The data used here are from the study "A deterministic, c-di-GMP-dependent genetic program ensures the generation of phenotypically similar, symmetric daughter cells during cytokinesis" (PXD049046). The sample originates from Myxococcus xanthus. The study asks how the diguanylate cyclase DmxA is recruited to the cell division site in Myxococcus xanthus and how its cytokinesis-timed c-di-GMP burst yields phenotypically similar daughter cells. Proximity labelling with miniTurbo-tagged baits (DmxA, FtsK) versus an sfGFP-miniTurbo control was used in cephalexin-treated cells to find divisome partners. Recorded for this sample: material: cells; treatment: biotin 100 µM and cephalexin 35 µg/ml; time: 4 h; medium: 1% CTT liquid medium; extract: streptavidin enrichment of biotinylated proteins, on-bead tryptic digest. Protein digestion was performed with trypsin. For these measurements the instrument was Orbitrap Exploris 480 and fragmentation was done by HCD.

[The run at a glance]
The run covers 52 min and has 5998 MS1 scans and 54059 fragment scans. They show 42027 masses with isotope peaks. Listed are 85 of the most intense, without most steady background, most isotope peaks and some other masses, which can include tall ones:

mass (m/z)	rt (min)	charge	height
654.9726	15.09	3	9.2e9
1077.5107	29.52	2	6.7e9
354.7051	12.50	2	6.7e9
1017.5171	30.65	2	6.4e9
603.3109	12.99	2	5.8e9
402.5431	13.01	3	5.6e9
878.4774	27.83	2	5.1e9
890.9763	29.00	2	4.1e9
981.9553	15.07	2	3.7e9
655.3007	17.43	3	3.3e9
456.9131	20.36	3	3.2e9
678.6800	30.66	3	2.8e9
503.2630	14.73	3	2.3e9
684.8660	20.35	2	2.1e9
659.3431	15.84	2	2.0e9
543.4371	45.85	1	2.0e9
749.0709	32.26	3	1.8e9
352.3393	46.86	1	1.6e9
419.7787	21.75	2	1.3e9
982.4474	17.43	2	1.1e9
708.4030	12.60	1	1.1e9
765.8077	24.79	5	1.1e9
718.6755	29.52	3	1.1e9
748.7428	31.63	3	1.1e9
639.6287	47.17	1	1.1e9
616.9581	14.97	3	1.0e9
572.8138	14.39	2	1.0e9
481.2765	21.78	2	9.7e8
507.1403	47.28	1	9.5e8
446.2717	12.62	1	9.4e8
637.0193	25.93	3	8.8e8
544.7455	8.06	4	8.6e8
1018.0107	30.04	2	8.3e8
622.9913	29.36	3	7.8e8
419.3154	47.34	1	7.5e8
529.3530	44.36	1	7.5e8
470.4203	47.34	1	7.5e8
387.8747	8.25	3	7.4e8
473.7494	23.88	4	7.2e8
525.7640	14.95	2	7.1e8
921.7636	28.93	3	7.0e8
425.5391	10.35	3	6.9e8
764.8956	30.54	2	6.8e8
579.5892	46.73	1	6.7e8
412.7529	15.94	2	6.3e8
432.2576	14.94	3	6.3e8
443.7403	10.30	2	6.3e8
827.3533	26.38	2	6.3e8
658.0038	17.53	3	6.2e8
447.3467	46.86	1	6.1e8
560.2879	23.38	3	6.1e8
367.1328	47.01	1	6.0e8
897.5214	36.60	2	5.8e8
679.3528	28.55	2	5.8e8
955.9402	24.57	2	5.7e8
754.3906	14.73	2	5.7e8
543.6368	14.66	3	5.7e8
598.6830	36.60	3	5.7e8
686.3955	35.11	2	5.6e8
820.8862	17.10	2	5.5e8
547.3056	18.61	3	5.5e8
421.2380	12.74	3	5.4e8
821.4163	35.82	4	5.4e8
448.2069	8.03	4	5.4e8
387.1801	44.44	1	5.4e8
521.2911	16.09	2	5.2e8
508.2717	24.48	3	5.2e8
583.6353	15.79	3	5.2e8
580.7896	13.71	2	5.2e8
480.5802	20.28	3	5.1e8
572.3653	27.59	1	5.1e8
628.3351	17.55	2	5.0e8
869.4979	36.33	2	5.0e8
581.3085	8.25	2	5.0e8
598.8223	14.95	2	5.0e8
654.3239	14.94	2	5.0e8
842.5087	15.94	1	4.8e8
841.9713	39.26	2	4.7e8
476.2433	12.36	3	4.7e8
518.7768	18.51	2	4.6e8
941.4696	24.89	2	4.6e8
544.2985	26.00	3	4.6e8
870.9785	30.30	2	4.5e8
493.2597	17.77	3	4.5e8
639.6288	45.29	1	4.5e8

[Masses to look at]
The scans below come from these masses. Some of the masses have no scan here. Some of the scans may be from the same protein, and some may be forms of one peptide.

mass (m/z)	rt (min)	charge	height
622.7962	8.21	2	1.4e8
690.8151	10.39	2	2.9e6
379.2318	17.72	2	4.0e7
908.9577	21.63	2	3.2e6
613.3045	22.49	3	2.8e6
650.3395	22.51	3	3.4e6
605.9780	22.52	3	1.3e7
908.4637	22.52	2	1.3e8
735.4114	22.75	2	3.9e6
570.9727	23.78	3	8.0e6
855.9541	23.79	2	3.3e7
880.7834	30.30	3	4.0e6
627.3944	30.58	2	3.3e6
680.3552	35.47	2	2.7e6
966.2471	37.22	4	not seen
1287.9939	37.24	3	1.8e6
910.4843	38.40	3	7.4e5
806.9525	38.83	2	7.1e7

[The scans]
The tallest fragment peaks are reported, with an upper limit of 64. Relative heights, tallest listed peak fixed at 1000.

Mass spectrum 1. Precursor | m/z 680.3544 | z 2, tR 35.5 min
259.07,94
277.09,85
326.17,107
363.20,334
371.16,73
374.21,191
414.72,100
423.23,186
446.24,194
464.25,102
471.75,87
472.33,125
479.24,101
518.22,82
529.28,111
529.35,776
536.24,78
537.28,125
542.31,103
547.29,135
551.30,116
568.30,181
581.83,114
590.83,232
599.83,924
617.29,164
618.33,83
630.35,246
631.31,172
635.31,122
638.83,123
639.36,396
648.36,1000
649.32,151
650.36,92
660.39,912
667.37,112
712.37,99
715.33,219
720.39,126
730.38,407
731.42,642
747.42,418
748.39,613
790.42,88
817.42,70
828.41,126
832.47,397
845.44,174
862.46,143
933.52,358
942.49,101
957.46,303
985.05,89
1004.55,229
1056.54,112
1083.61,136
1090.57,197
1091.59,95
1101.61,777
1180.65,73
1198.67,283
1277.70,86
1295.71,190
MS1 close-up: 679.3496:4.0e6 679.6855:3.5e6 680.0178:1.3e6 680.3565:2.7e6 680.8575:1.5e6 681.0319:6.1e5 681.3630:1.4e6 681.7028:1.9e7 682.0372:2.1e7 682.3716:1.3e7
Potential peptides:
1. EM(+15.99)IPEVLEVVSV - fairly confident
Labelled peaks:
- y10, 1083.61
- b2, 277.09
- b6, 715.33
- b7, 828.41
- b8, 957.46
- b9, 1056.54
- b2-H2O, 259.07
- b3-CH4SO, 326.17
- b4-CH4SO, 423.23
- b10-CH4SO, 1091.59
- prec-CH4SO^2, 648.36

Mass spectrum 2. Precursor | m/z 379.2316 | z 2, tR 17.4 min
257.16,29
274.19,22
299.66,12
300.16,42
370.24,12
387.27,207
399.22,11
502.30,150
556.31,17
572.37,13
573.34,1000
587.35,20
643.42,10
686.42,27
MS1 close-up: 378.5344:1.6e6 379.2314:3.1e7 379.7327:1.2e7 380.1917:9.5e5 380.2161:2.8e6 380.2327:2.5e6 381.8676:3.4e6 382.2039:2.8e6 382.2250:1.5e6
Potential peptides:
1. AIADLVR - fairly confident
Labelled peaks:
- y2, 274.19
- y3, 387.27
- y4, 502.30
- y5, 573.34
- y6, 686.42
- y2-NH3, 257.16
- y3-NH3, 370.24
- y5-NH3, 556.31
- IAD internal, 300.16
- ADLV internal, 399.22

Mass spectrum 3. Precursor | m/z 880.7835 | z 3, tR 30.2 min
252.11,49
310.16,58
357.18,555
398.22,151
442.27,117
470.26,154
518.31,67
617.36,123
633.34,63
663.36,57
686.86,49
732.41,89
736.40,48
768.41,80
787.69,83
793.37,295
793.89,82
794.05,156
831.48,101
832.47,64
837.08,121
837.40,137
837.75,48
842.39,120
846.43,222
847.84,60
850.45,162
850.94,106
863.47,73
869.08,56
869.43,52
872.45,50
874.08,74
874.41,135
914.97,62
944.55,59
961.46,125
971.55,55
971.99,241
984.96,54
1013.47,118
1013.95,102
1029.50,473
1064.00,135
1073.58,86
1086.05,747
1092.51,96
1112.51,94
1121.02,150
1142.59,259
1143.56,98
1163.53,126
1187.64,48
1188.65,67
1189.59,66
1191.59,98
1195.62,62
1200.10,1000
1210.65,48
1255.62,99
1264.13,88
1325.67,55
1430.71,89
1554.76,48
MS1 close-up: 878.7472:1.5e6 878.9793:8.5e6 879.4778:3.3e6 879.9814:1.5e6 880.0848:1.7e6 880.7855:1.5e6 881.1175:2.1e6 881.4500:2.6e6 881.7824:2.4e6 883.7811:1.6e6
Potential peptides:
1. IQDILDNEIRPAVAMDGGDITLDR - confident
Labelled peaks:
- y5, 617.36
- y8, 846.43
- y9, 961.46
- y10, 1092.51
- y11, 1163.53
- y14, 1430.71
- y15^2, 793.89
- y16^2, 850.45
- y17^2, 914.97
- y18^2, 971.99
- y19^2, 1029.50
- y20^2, 1086.05
- y21^2, 1142.59
- y22^2, 1200.10
- y23^2, 1264.13
- b3, 357.18
- b4, 470.26
- b10, 1210.65
- y22-NH3^2, 1191.59
- y23-NH3^2, 1255.62
- a4, 442.27
Probably co-isolated: IFHNTGPDNDSDHNELVVDVLMR, 3+, precursor 879.75. Ions: b3 398.22, y4 518.31, y6 732.41, y7 831.48

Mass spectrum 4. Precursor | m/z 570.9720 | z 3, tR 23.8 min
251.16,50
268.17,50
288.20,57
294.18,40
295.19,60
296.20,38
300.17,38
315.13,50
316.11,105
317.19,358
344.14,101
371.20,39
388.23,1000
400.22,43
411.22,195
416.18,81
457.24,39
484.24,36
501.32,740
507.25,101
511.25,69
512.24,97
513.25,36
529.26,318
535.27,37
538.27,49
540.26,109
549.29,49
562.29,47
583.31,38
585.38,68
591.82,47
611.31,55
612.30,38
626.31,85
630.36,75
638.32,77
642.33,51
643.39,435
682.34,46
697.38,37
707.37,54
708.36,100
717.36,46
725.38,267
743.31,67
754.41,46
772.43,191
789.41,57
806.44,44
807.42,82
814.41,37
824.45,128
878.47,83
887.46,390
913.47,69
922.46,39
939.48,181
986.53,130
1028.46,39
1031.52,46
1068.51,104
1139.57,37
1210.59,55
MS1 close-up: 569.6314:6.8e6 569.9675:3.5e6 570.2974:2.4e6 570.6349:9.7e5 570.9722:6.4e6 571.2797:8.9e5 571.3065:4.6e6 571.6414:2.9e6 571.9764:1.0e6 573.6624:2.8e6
Potential peptides:
1. LTANEPVVDEAALAAAR - confident
Labelled peaks:
- y3, 317.19
- y4, 388.23
- y5, 501.32
- y5^2, 251.16
- y7, 643.39
- y8, 772.43
- y9, 887.46
- y10, 986.53
- y12^2, 591.82
- b4, 400.22
- b5, 529.26
- b6, 626.31
- b7, 725.38
- b8, 824.45
- b9, 939.48
- b10, 1068.51
- b11, 1139.57
- b12, 1210.59
- y3-NH3, 300.17
- y4-NH3, 371.20
- y8-H2O, 754.41
- y12-NH3^2, 583.31
- b3-H2O, 268.17
- b5-H2O, 511.25
- b5-NH3, 512.24
- b7-H2O, 707.37
- b7-NH3, 708.36
- b8-H2O, 806.44
- b8-NH3, 807.42
- b9-NH3, 922.46
- a7, 697.38
- PVV internal, 296.20
- ANE internal, 315.13
- DEA internal, 316.11
- VDE internal, 344.14
- PVVD internal, 411.22
- TANE internal, 416.18
- PVVDE internal, 540.26

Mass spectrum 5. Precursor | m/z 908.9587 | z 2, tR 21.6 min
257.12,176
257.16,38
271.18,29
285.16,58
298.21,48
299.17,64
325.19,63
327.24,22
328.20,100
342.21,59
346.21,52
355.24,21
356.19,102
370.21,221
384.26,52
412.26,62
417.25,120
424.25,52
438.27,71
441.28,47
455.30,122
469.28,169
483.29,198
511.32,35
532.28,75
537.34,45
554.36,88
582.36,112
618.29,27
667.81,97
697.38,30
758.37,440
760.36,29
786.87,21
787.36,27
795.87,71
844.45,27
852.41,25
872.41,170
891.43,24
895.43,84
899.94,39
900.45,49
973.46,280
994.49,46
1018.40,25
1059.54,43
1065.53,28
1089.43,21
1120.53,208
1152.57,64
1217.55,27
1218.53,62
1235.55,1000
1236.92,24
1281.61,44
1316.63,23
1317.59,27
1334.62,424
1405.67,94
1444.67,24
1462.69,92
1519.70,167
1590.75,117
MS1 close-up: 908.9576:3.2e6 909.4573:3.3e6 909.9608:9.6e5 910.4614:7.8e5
Potential peptides:
1. LLAGGAVN(+0.98)FTNPEDAQAK - confident
Labelled peaks:
- y3, 346.21
- y4, 417.25
- y5, 532.28
- y7, 758.37
- y8, 872.41
- y9, 973.46
- y10, 1120.53
- y11, 1235.55
- y11^2, 618.29
- y12, 1334.62
- y12^2, 667.81
- y13, 1405.67
- y14, 1462.69
- y15, 1519.70
- y15^2, 760.36
- y16, 1590.75
- y16^2, 795.87
- y17^2, 852.41
- b3, 298.21
- b4, 355.24
- b5, 412.26
- b6, 483.29
- b7, 582.36
- b8, 697.38
- b9, 844.45
- b11, 1059.54
- y3-H2O, 328.20
- y11-H2O, 1217.55
- y11-NH3, 1218.53
- y12-H2O, 1316.63
- y12-NH3, 1317.59
- y14-H2O, 1444.67
- y16-H2O^2, 786.87
- y16-NH3^2, 787.36
- a4, 327.24
- a5, 384.26
- a6, 455.30
- a7, 554.36
- prec-H2O^2, 899.94
- prec-NH3^2, 900.45
- AGGA internal, 257.12
- GGAV internal, 285.16
- LAGG internal, 299.17

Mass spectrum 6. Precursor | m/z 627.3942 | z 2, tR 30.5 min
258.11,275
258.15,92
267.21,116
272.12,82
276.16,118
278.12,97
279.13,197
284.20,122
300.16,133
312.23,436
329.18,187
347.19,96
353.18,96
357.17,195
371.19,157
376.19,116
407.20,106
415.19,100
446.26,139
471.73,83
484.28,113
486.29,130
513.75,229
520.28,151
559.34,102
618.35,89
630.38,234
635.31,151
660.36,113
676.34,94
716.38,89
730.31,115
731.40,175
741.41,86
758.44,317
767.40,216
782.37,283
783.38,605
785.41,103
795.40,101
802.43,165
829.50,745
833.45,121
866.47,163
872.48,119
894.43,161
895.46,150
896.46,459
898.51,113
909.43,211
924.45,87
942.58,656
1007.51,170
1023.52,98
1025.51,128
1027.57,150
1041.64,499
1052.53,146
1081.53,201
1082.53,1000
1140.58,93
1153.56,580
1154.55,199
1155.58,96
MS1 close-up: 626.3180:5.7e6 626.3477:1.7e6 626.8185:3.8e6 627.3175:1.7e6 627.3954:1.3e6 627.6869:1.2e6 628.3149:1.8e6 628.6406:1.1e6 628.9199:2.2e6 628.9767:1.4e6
Potential peptides:
1. VLVLAQALVEAK - confident
Labelled peaks:
- y3, 347.19
- y4, 446.26
- y5, 559.34
- y6, 630.38
- y7, 758.44
- y9, 942.58
- y10, 1041.64
- b3, 312.23
- y3-H2O, 329.18
- y7-NH3, 741.41
- VLA internal, 284.20
- VEA internal, 300.16
Probably co-isolated: VAGEIFDLMEK, 2+, precursor 626.32. Ions: y2 276.16, y3 407.20, y4 520.28, y5 635.31, y7 895.46, y9 1081.53

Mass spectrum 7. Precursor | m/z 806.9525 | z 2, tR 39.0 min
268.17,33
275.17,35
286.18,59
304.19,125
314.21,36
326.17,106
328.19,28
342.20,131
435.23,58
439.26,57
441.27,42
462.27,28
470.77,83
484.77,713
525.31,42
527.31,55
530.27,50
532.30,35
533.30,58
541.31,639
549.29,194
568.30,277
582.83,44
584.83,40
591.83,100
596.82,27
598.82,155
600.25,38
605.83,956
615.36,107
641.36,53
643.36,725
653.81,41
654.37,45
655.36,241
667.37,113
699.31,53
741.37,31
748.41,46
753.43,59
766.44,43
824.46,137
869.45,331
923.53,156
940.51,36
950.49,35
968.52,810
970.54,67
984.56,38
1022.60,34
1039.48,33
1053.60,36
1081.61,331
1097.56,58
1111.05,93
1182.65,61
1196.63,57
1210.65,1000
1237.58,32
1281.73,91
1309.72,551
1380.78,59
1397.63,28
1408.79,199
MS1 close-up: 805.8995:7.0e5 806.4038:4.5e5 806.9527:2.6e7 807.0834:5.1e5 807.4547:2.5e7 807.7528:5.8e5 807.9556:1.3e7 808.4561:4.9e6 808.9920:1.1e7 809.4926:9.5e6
Compared with scan 1, the neutral mass is about 253.20 Da heavier. Moved by the same mass: scan 1's b2 to 530.27 (b4 here), b6 to 968.52 (b8 here), b7 to 1081.61 (b9 here), b8 to 1210.65 (b10 here), b9 to 1309.72 (b11 here).
Potential peptides:
1. LREMIPEVLEVVSV - confident
Labelled peaks:
- y3, 304.19
- y5, 532.30
- y9, 970.54
- b4, 530.27
- b5, 643.36
- b7, 869.45
- b7^2, 435.23
- b8, 968.52
- b8^2, 484.77
- b9, 1081.61
- b9^2, 541.31
- b10, 1210.65
- b10^2, 605.83
- b11, 1309.72
- b11^2, 655.36
- b12, 1408.79
- b13^2, 748.41
- y3-H2O, 286.18
- b10-H2O^2, 596.82
- a5, 615.36
- a10, 1182.65
- a11, 1281.73
- a12, 1380.78
- PEV internal, 326.17
- EVV internal, 328.19
- EVL internal, 342.20
- IPEV internal, 439.26
- VLEV internal, 441.27
- PEVLE internal, 568.30
- PEVLEV internal, 667.37

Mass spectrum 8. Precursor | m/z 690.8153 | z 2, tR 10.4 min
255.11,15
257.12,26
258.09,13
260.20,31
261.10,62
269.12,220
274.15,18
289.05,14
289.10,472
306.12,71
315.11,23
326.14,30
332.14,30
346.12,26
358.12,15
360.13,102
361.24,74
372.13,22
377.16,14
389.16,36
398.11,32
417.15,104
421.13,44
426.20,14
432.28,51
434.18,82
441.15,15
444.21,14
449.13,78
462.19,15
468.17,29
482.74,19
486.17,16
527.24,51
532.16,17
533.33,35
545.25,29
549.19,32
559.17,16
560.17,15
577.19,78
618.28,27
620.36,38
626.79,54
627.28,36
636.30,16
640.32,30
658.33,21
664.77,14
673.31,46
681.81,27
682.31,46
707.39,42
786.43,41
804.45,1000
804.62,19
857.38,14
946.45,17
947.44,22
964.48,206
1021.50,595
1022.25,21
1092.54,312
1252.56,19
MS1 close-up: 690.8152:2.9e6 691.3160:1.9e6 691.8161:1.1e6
Potential peptides:
1. GAC(+57.02)AGC(+57.02)PSSTATLK - confident
Labelled peaks:
- y2, 260.20
- y3, 361.24
- y4, 432.28
- y5, 533.33
- y6, 620.36
- y7, 707.39
- y8, 804.45
- y9, 964.48
- y9^2, 482.74
- y10, 1021.50
- y11, 1092.54
- y12, 1252.56
- y12^2, 626.79
- b3, 289.10
- b4, 360.13
- b5, 417.15
- b6, 577.19
- y8-H2O, 786.43
- y9-NH3, 947.44
- y12-NH3^2, 618.28
- b6-H2O, 559.17
- a3, 261.10
- a4, 332.14
- a5, 389.16
- a6, 549.19
- prec-H2O^2, 681.81
- prec-NH3^2, 682.31
- C(+57.02)P internal, 258.09
- GC(+57.02)P internal, 315.11
- PSSTA internal, 444.21
- C(+57.02)AGC(+57.02) internal, 449.13
- PSSTAT internal, 545.25

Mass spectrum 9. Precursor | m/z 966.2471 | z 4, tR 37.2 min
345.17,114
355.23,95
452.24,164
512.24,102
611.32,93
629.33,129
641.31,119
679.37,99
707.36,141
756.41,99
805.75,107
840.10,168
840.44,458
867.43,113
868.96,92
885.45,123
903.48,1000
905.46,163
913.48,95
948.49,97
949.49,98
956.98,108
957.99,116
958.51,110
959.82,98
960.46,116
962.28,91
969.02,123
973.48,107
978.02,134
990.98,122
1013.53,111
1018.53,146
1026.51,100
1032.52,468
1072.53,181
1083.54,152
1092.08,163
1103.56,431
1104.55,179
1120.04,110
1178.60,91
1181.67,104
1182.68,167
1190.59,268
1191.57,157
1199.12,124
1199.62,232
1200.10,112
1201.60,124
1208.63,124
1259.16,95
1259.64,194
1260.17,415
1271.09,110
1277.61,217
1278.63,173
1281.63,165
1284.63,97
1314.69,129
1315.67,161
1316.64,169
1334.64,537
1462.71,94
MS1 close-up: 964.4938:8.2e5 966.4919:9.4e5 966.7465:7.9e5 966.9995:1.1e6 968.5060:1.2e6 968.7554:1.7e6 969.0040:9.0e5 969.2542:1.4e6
Potential peptides:
1. GTVSGQVLSTDLRPLTEVTVEMTIGSSAEPVSTVSDAK - fairly confident
Labelled peaks:
- y7, 707.36
- y9, 903.48
- y9^2, 452.24
- y10, 1032.52
- y11, 1103.56
- y12, 1190.59
- y13, 1277.61
- y14, 1334.64
- b4, 345.17
- b7, 629.33
- b13, 1314.69
- b19^2, 978.02
- b21^2, 1092.08
- y14-H2O, 1316.64
- b6-H2O, 512.24
- b7-H2O, 611.32
- b17-H2O^2, 868.96
- b19-H2O^2, 969.02
- b23-H2O^2, 1199.12
- b23-NH3^2, 1199.62

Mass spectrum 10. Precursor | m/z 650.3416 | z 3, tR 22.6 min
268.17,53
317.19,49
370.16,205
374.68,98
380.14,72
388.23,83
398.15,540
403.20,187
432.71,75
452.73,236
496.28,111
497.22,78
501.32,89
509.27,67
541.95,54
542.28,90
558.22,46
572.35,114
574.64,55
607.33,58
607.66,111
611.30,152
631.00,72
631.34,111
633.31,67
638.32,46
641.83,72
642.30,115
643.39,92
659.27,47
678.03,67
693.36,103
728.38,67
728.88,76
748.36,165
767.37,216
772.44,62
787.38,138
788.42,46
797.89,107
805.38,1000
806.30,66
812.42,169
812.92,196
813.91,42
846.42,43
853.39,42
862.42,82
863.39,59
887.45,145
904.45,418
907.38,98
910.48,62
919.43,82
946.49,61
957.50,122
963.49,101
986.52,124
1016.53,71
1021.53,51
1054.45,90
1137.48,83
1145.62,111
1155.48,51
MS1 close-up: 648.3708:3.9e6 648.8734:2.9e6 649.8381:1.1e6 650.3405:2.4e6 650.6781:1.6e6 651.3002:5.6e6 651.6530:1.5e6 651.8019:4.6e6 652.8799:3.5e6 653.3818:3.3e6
Compared with scan 4, this peptide measures about 238.11 Da heavier. Recurring here: that scan's y3, y4, y5, y7, y8, y9 and y10. Moved by the same mass: that scan's b4 to 638.32 (b6 here), b5 to 767.37 (b7 here), b7 to 963.49 (b9 here).
Potential peptides:
1. THLTANEPVVDEAALAAAR - confident
Labelled peaks:
- y3, 317.19
- y4, 388.23
- y5, 501.32
- y6, 572.35
- y7, 643.39
- y8, 772.44
- y9, 887.45
- y10, 986.52
- b6, 638.32
- b7, 767.37
- b8^2, 432.71
- b9, 963.49
- b8-H2O, 846.42

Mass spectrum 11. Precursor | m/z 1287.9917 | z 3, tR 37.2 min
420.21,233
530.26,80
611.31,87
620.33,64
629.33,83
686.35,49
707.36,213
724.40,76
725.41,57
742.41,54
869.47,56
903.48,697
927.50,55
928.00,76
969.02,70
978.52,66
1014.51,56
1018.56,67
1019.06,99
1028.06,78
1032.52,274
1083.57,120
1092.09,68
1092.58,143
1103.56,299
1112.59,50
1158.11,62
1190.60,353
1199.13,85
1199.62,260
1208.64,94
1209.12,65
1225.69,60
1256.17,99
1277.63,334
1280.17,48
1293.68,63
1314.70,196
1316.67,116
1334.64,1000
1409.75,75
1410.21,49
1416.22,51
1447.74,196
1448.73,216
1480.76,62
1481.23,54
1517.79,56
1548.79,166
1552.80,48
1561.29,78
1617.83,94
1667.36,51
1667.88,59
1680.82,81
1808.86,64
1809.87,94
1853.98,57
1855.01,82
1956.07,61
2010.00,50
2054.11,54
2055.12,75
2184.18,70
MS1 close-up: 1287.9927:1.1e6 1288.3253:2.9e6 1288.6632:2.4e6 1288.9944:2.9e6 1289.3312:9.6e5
Same neutral mass as scan 9, at another charge and at about the same time. Recurring here: scan 9's b21^2, y7, y9, y10, y11, y12, y13 and y14.
Potential peptides:
1. GTVSGQVLSTDLRPLTEVTVEMTIGSSAEPVSTVSDAK - fairly confident
Labelled peaks:
- y4, 420.21
- y6, 620.33
- y7, 707.36
- y9, 903.48
- y10, 1032.52
- y11, 1103.56
- y12, 1190.60
- y13, 1277.63
- y14, 1334.64
- y15, 1447.74
- y16, 1548.79
- y18, 1808.86
- b6, 530.26
- b7, 629.33
- b8, 742.41
- b13, 1314.70
- b18, 1853.98
- b18^2, 927.50
- b20, 2054.11
- b21^2, 1092.09
- y10-H2O, 1014.51
- b7-H2O, 611.31
- b8-H2O, 724.40
- b17-NH3^2, 869.47
- b19-H2O^2, 969.02
- b20-H2O^2, 1018.56
- b20-NH3^2, 1019.06
- b21-NH3^2, 1083.57
- b23-H2O^2, 1199.13
- b23-NH3^2, 1199.62
- b24-NH3^2, 1256.17
- b18^2 isotope, 928.00
- b21^2 isotope, 1092.58
- y15 isotope, 1448.73
- y18 isotope, 1809.87
- b20 isotope, 2055.12

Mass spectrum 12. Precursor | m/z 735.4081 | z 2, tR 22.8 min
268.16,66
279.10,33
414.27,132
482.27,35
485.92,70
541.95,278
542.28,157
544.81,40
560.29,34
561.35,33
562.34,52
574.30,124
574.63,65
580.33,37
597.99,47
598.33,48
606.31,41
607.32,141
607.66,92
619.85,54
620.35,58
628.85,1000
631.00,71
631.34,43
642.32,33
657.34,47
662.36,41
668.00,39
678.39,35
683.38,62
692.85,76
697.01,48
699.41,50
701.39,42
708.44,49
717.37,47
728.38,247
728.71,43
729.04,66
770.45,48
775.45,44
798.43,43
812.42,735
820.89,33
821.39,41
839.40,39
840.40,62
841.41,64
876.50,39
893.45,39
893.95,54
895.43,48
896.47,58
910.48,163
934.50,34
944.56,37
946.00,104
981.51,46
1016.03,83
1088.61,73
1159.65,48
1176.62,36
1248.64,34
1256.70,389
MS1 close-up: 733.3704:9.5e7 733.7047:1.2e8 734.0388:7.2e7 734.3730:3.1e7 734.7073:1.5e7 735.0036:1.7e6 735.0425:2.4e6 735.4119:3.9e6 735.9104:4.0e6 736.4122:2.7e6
Potential peptides:
1. NVPAGSHVLLTFSK - confident
Labelled peaks:
- y4, 482.27
- y6, 708.44
- y8, 944.56
- y10, 1088.61
- y10^2, 544.81
- y11, 1159.65
- y11^2, 580.33
- y12, 1256.70
- y12^2, 628.85
- y13^2, 678.39
- b13^2, 662.36
- y12-H2O^2, 619.85
- y12-NH3^2, 620.35
- VPA internal, 268.16

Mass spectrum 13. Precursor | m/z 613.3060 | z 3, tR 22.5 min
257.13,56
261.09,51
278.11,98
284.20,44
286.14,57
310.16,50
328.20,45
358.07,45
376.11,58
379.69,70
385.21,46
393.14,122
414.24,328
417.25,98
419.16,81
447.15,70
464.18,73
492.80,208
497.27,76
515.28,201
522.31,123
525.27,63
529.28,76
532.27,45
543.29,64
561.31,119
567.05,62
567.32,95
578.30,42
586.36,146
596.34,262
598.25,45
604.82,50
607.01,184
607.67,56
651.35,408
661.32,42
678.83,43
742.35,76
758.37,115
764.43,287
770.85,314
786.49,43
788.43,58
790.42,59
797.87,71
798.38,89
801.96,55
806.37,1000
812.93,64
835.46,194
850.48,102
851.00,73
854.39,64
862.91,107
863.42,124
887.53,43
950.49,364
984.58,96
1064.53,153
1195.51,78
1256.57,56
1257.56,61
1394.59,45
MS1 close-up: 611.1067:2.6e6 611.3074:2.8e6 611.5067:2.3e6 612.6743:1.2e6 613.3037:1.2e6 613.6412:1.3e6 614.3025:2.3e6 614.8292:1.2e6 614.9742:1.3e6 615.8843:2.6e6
Potential peptides: no confident match

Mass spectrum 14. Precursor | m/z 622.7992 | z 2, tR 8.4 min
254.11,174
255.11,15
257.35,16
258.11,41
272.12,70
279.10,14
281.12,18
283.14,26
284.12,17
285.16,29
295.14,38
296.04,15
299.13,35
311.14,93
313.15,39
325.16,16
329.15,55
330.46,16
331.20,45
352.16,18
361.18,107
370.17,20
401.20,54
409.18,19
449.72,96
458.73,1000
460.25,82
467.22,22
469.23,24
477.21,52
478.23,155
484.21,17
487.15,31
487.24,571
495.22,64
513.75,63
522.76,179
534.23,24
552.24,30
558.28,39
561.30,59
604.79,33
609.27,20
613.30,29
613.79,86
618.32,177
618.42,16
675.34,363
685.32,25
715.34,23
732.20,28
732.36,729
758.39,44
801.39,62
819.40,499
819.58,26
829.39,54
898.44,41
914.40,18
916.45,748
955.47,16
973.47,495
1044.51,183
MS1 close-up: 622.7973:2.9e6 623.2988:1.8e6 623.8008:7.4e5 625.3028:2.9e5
Potential peptides:
1. EAAGPSGGGTVEGR - confident
Labelled peaks:
- y3, 361.18
- y4, 460.25
- y5, 561.30
- y6, 618.32
- y7, 675.34
- y8, 732.36
- y9, 819.40
- y10, 916.45
- y10^2, 458.73
- y11, 973.47
- y11^2, 487.24
- y12, 1044.51
- y12^2, 522.76
- y13^2, 558.28
- b3, 272.12
- b4, 329.15
- y8-NH3, 715.34
- y9-H2O, 801.39
- y9-H2O^2, 401.20
- y10-H2O, 898.44
- y10-H2O^2, 449.72
- y11-H2O, 955.47
- y11-H2O^2, 478.23
- y12-H2O^2, 513.75
- b3-H2O, 254.11
- b4-H2O, 311.14
- b6-H2O, 495.22
- b7-H2O, 552.24
- prec-H2O^2, 613.79
- GPSG internal, 299.13
- AGPS internal, 313.15

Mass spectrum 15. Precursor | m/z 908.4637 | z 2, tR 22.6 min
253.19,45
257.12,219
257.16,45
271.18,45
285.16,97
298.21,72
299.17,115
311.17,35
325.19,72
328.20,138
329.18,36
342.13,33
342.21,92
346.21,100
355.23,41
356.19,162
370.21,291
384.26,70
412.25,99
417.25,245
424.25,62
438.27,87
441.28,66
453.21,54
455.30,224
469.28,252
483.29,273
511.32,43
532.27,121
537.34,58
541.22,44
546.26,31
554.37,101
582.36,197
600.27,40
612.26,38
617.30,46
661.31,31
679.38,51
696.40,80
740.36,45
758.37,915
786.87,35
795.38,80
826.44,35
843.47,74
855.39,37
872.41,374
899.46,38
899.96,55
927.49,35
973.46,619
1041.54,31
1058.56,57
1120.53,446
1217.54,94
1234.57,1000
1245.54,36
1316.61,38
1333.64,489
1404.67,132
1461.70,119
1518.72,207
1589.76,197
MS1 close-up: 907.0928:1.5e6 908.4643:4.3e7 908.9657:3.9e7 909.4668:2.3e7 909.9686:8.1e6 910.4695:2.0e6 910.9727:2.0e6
Relative to scan 5, this peptide measures about 0.99 Da lighter. Recurring here: that scan's b7, y3, y4, y5, y7, y8, y9 and y10. Moved by the same mass: that scan's b8 to 696.40, b9 to 843.47, b11 to 1058.56, y11 to 1234.57, y12 to 1333.64.
Potential peptides:
1. LLAGGAVNFTNPEDAQAK - confident
Labelled peaks:
- y3, 346.21
- y4, 417.25
- y5, 532.27
- y6, 661.31
- y7, 758.37
- y8, 872.41
- y9, 973.46
- y10, 1120.53
- y11, 1234.57
- y12, 1333.64
- y13, 1404.67
- y14, 1461.70
- y15, 1518.72
- y16, 1589.76
- y16^2, 795.38
- b3, 298.21
- b4, 355.23
- b5, 412.25
- b6, 483.29
- b7, 582.36
- b8, 696.40
- b9, 843.47
- b11, 1058.56
- y3-H2O, 328.20
- y3-NH3, 329.18
- y7-H2O, 740.36
- y8-NH3, 855.39
- y11-NH3, 1217.54
- y12-NH3, 1316.61
- y16-NH3^2, 786.87
- b8-NH3, 679.38
- b9-NH3, 826.44
- b10-NH3, 927.49
- b11-NH3, 1041.54
- a5, 384.26
- a6, 455.30
- a7, 554.37
- prec-H2O^2, 899.46
- prec-NH3^2, 899.96
- AGGA internal, 257.12
- AVN internal, 285.16
- LAGG internal, 299.17
- PEDAQ internal, 541.22
- PEDAQA internal, 612.26

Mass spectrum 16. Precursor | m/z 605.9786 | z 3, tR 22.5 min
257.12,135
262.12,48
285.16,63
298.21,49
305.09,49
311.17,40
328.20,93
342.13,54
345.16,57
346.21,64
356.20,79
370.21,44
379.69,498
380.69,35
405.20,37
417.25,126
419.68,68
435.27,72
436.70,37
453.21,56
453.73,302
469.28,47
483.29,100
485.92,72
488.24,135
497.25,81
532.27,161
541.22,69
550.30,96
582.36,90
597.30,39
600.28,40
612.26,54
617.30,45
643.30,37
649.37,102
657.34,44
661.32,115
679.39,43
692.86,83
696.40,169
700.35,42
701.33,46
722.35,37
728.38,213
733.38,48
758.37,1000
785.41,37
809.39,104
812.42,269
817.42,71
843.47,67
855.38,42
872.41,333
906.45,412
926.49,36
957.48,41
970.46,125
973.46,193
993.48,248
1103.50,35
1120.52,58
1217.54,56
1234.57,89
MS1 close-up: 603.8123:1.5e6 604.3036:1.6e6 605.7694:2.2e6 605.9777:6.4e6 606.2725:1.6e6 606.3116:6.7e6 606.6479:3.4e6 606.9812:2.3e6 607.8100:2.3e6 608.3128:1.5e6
The same neutral mass as scan 15, at another charge and at about the same time. Recurring here: that scan's y4, y5, y6, y7, y8, y9, y10 and y11.
Potential peptides:
1. LLAGGAVNFTNPEDAQAK - confident
Labelled peaks:
- y3, 346.21
- y4, 417.25
- y5, 532.27
- y6, 661.32
- y7, 758.37
- y7^2, 379.69
- y8, 872.41
- y8^2, 436.70
- y9, 973.46
- y10, 1120.52
- y11, 1234.57
- b3, 298.21
- b6, 483.29
- b7, 582.36
- b8, 696.40
- b9, 843.47
- y3-H2O, 328.20
- y6-H2O, 643.30
- y8-NH3, 855.38
- y10-NH3, 1103.50
- y11-NH3, 1217.54
- y14-H2O^2, 722.35
- AGGA internal, 257.12
- NF internal, 262.12
- AVN internal, 285.16
- PED internal, 342.13
- PEDAQ internal, 541.22
- PEDAQA internal, 612.26
Probably co-isolated: GC(+57.02)SPC(+57.02)VDFLR, 2+, precursor 605.77. Ions: b3 305.09, y3 435.27, y4 550.30, y5 649.37, y6 809.39, y7 906.45, y8 993.48

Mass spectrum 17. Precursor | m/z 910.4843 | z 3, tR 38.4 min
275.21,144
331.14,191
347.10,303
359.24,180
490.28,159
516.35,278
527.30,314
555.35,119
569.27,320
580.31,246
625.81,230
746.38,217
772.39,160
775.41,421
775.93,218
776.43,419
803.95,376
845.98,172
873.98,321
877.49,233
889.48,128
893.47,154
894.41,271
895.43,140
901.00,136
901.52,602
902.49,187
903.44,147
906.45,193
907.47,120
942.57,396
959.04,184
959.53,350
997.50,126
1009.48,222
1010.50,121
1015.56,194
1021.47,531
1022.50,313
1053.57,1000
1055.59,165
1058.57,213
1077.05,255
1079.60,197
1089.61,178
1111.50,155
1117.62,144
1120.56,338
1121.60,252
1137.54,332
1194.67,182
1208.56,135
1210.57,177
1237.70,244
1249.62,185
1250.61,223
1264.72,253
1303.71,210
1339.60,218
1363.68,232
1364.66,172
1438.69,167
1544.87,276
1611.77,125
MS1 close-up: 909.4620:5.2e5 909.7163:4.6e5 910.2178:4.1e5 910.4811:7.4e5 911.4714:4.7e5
Potential peptides:
1. TPNPAVDWQQLQIAIPTQVTPWPK selected as M+1 - fairly confident
Labelled peaks:
- y4, 527.30
- y9, 1053.57
- y11, 1237.70
- b6, 580.31
- b9, 1009.48
- b10, 1137.54
- b11, 1250.61

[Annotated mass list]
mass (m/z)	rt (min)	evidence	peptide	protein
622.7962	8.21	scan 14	EAAGPSGGGTVEGR	NifU family protein (Q1CZL7)
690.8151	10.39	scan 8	GAC(+57.02)AGC(+57.02)PSSTATLK	NifU family protein (Q1CZL7)
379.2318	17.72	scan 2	AIADLVR	galU
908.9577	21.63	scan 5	LLAGGAVN(+0.98)FTNPEDAQAK	NifU family protein (Q1CZL7)
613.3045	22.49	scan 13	unknown	-
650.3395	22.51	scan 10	THLTANEPVVDEAALAAAR	NifU family protein (Q1CZL7)
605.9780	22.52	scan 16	LLAGGAVNFTNPEDAQAK	NifU family protein (Q1CZL7)
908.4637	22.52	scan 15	LLAGGAVNFTNPEDAQAK	NifU family protein (Q1CZL7)
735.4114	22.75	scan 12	NVPAGSHVLLTFSK	Lipoprotein (Q1DEY2)
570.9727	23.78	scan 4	LTANEPVVDEAALAAAR	NifU family protein (Q1CZL7)
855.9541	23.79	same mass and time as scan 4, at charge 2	LTANEPVVDEAALAAAR	NifU family protein (Q1CZL7)
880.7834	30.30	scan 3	IQDILDNEIRPAVAMDGGDITLDR	NifU family protein (Q1CZL7)
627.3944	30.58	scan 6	VLVLAQALVEAK	Type I polyketide synthase (A0A7Y4IFE2)
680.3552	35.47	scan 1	EM(+15.99)IPEVLEVVSV	NifU family protein (Q1CZL7)
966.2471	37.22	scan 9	GTVSGQVLSTDLRPLTEVTVEMTIGSSAEPVSTVSDAK	Lipoprotein (Q1DEY2)
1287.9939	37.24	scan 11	GTVSGQVLSTDLRPLTEVTVEMTIGSSAEPVSTVSDAK	Lipoprotein (Q1DEY2)
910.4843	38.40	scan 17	TPNPAVDWQQLQIAIPTQVTPWPK selected as M+1	Type I polyketide synthase (A0A7Y4IFE2)
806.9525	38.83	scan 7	LREMIPEVLEVVSV	NifU family protein (Q1CZL7)

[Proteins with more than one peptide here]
- Scans 1, 3, 4, 5, 7, 8, 10, 14, 15 and 16: 8 peptides of NifU family protein (MXAN_6021, Q1CZL7). These scans cover residues 24-41, 87-143, 155-168 and 175-188 of its 188 residues.
- Scans 6 and 17: 2 peptides of Type I polyketide synthase (HNV28_07870, A0A7Y4IFE2). These scans cover residues 417-440 and 1350-1361 of its 1852 residues.
- Scans 9, 11 and 12: 2 peptides of Lipoprotein (MXAN_0522, Q1DEY2). These scans cover residues 50-87 and 94-107 of its 548 residues.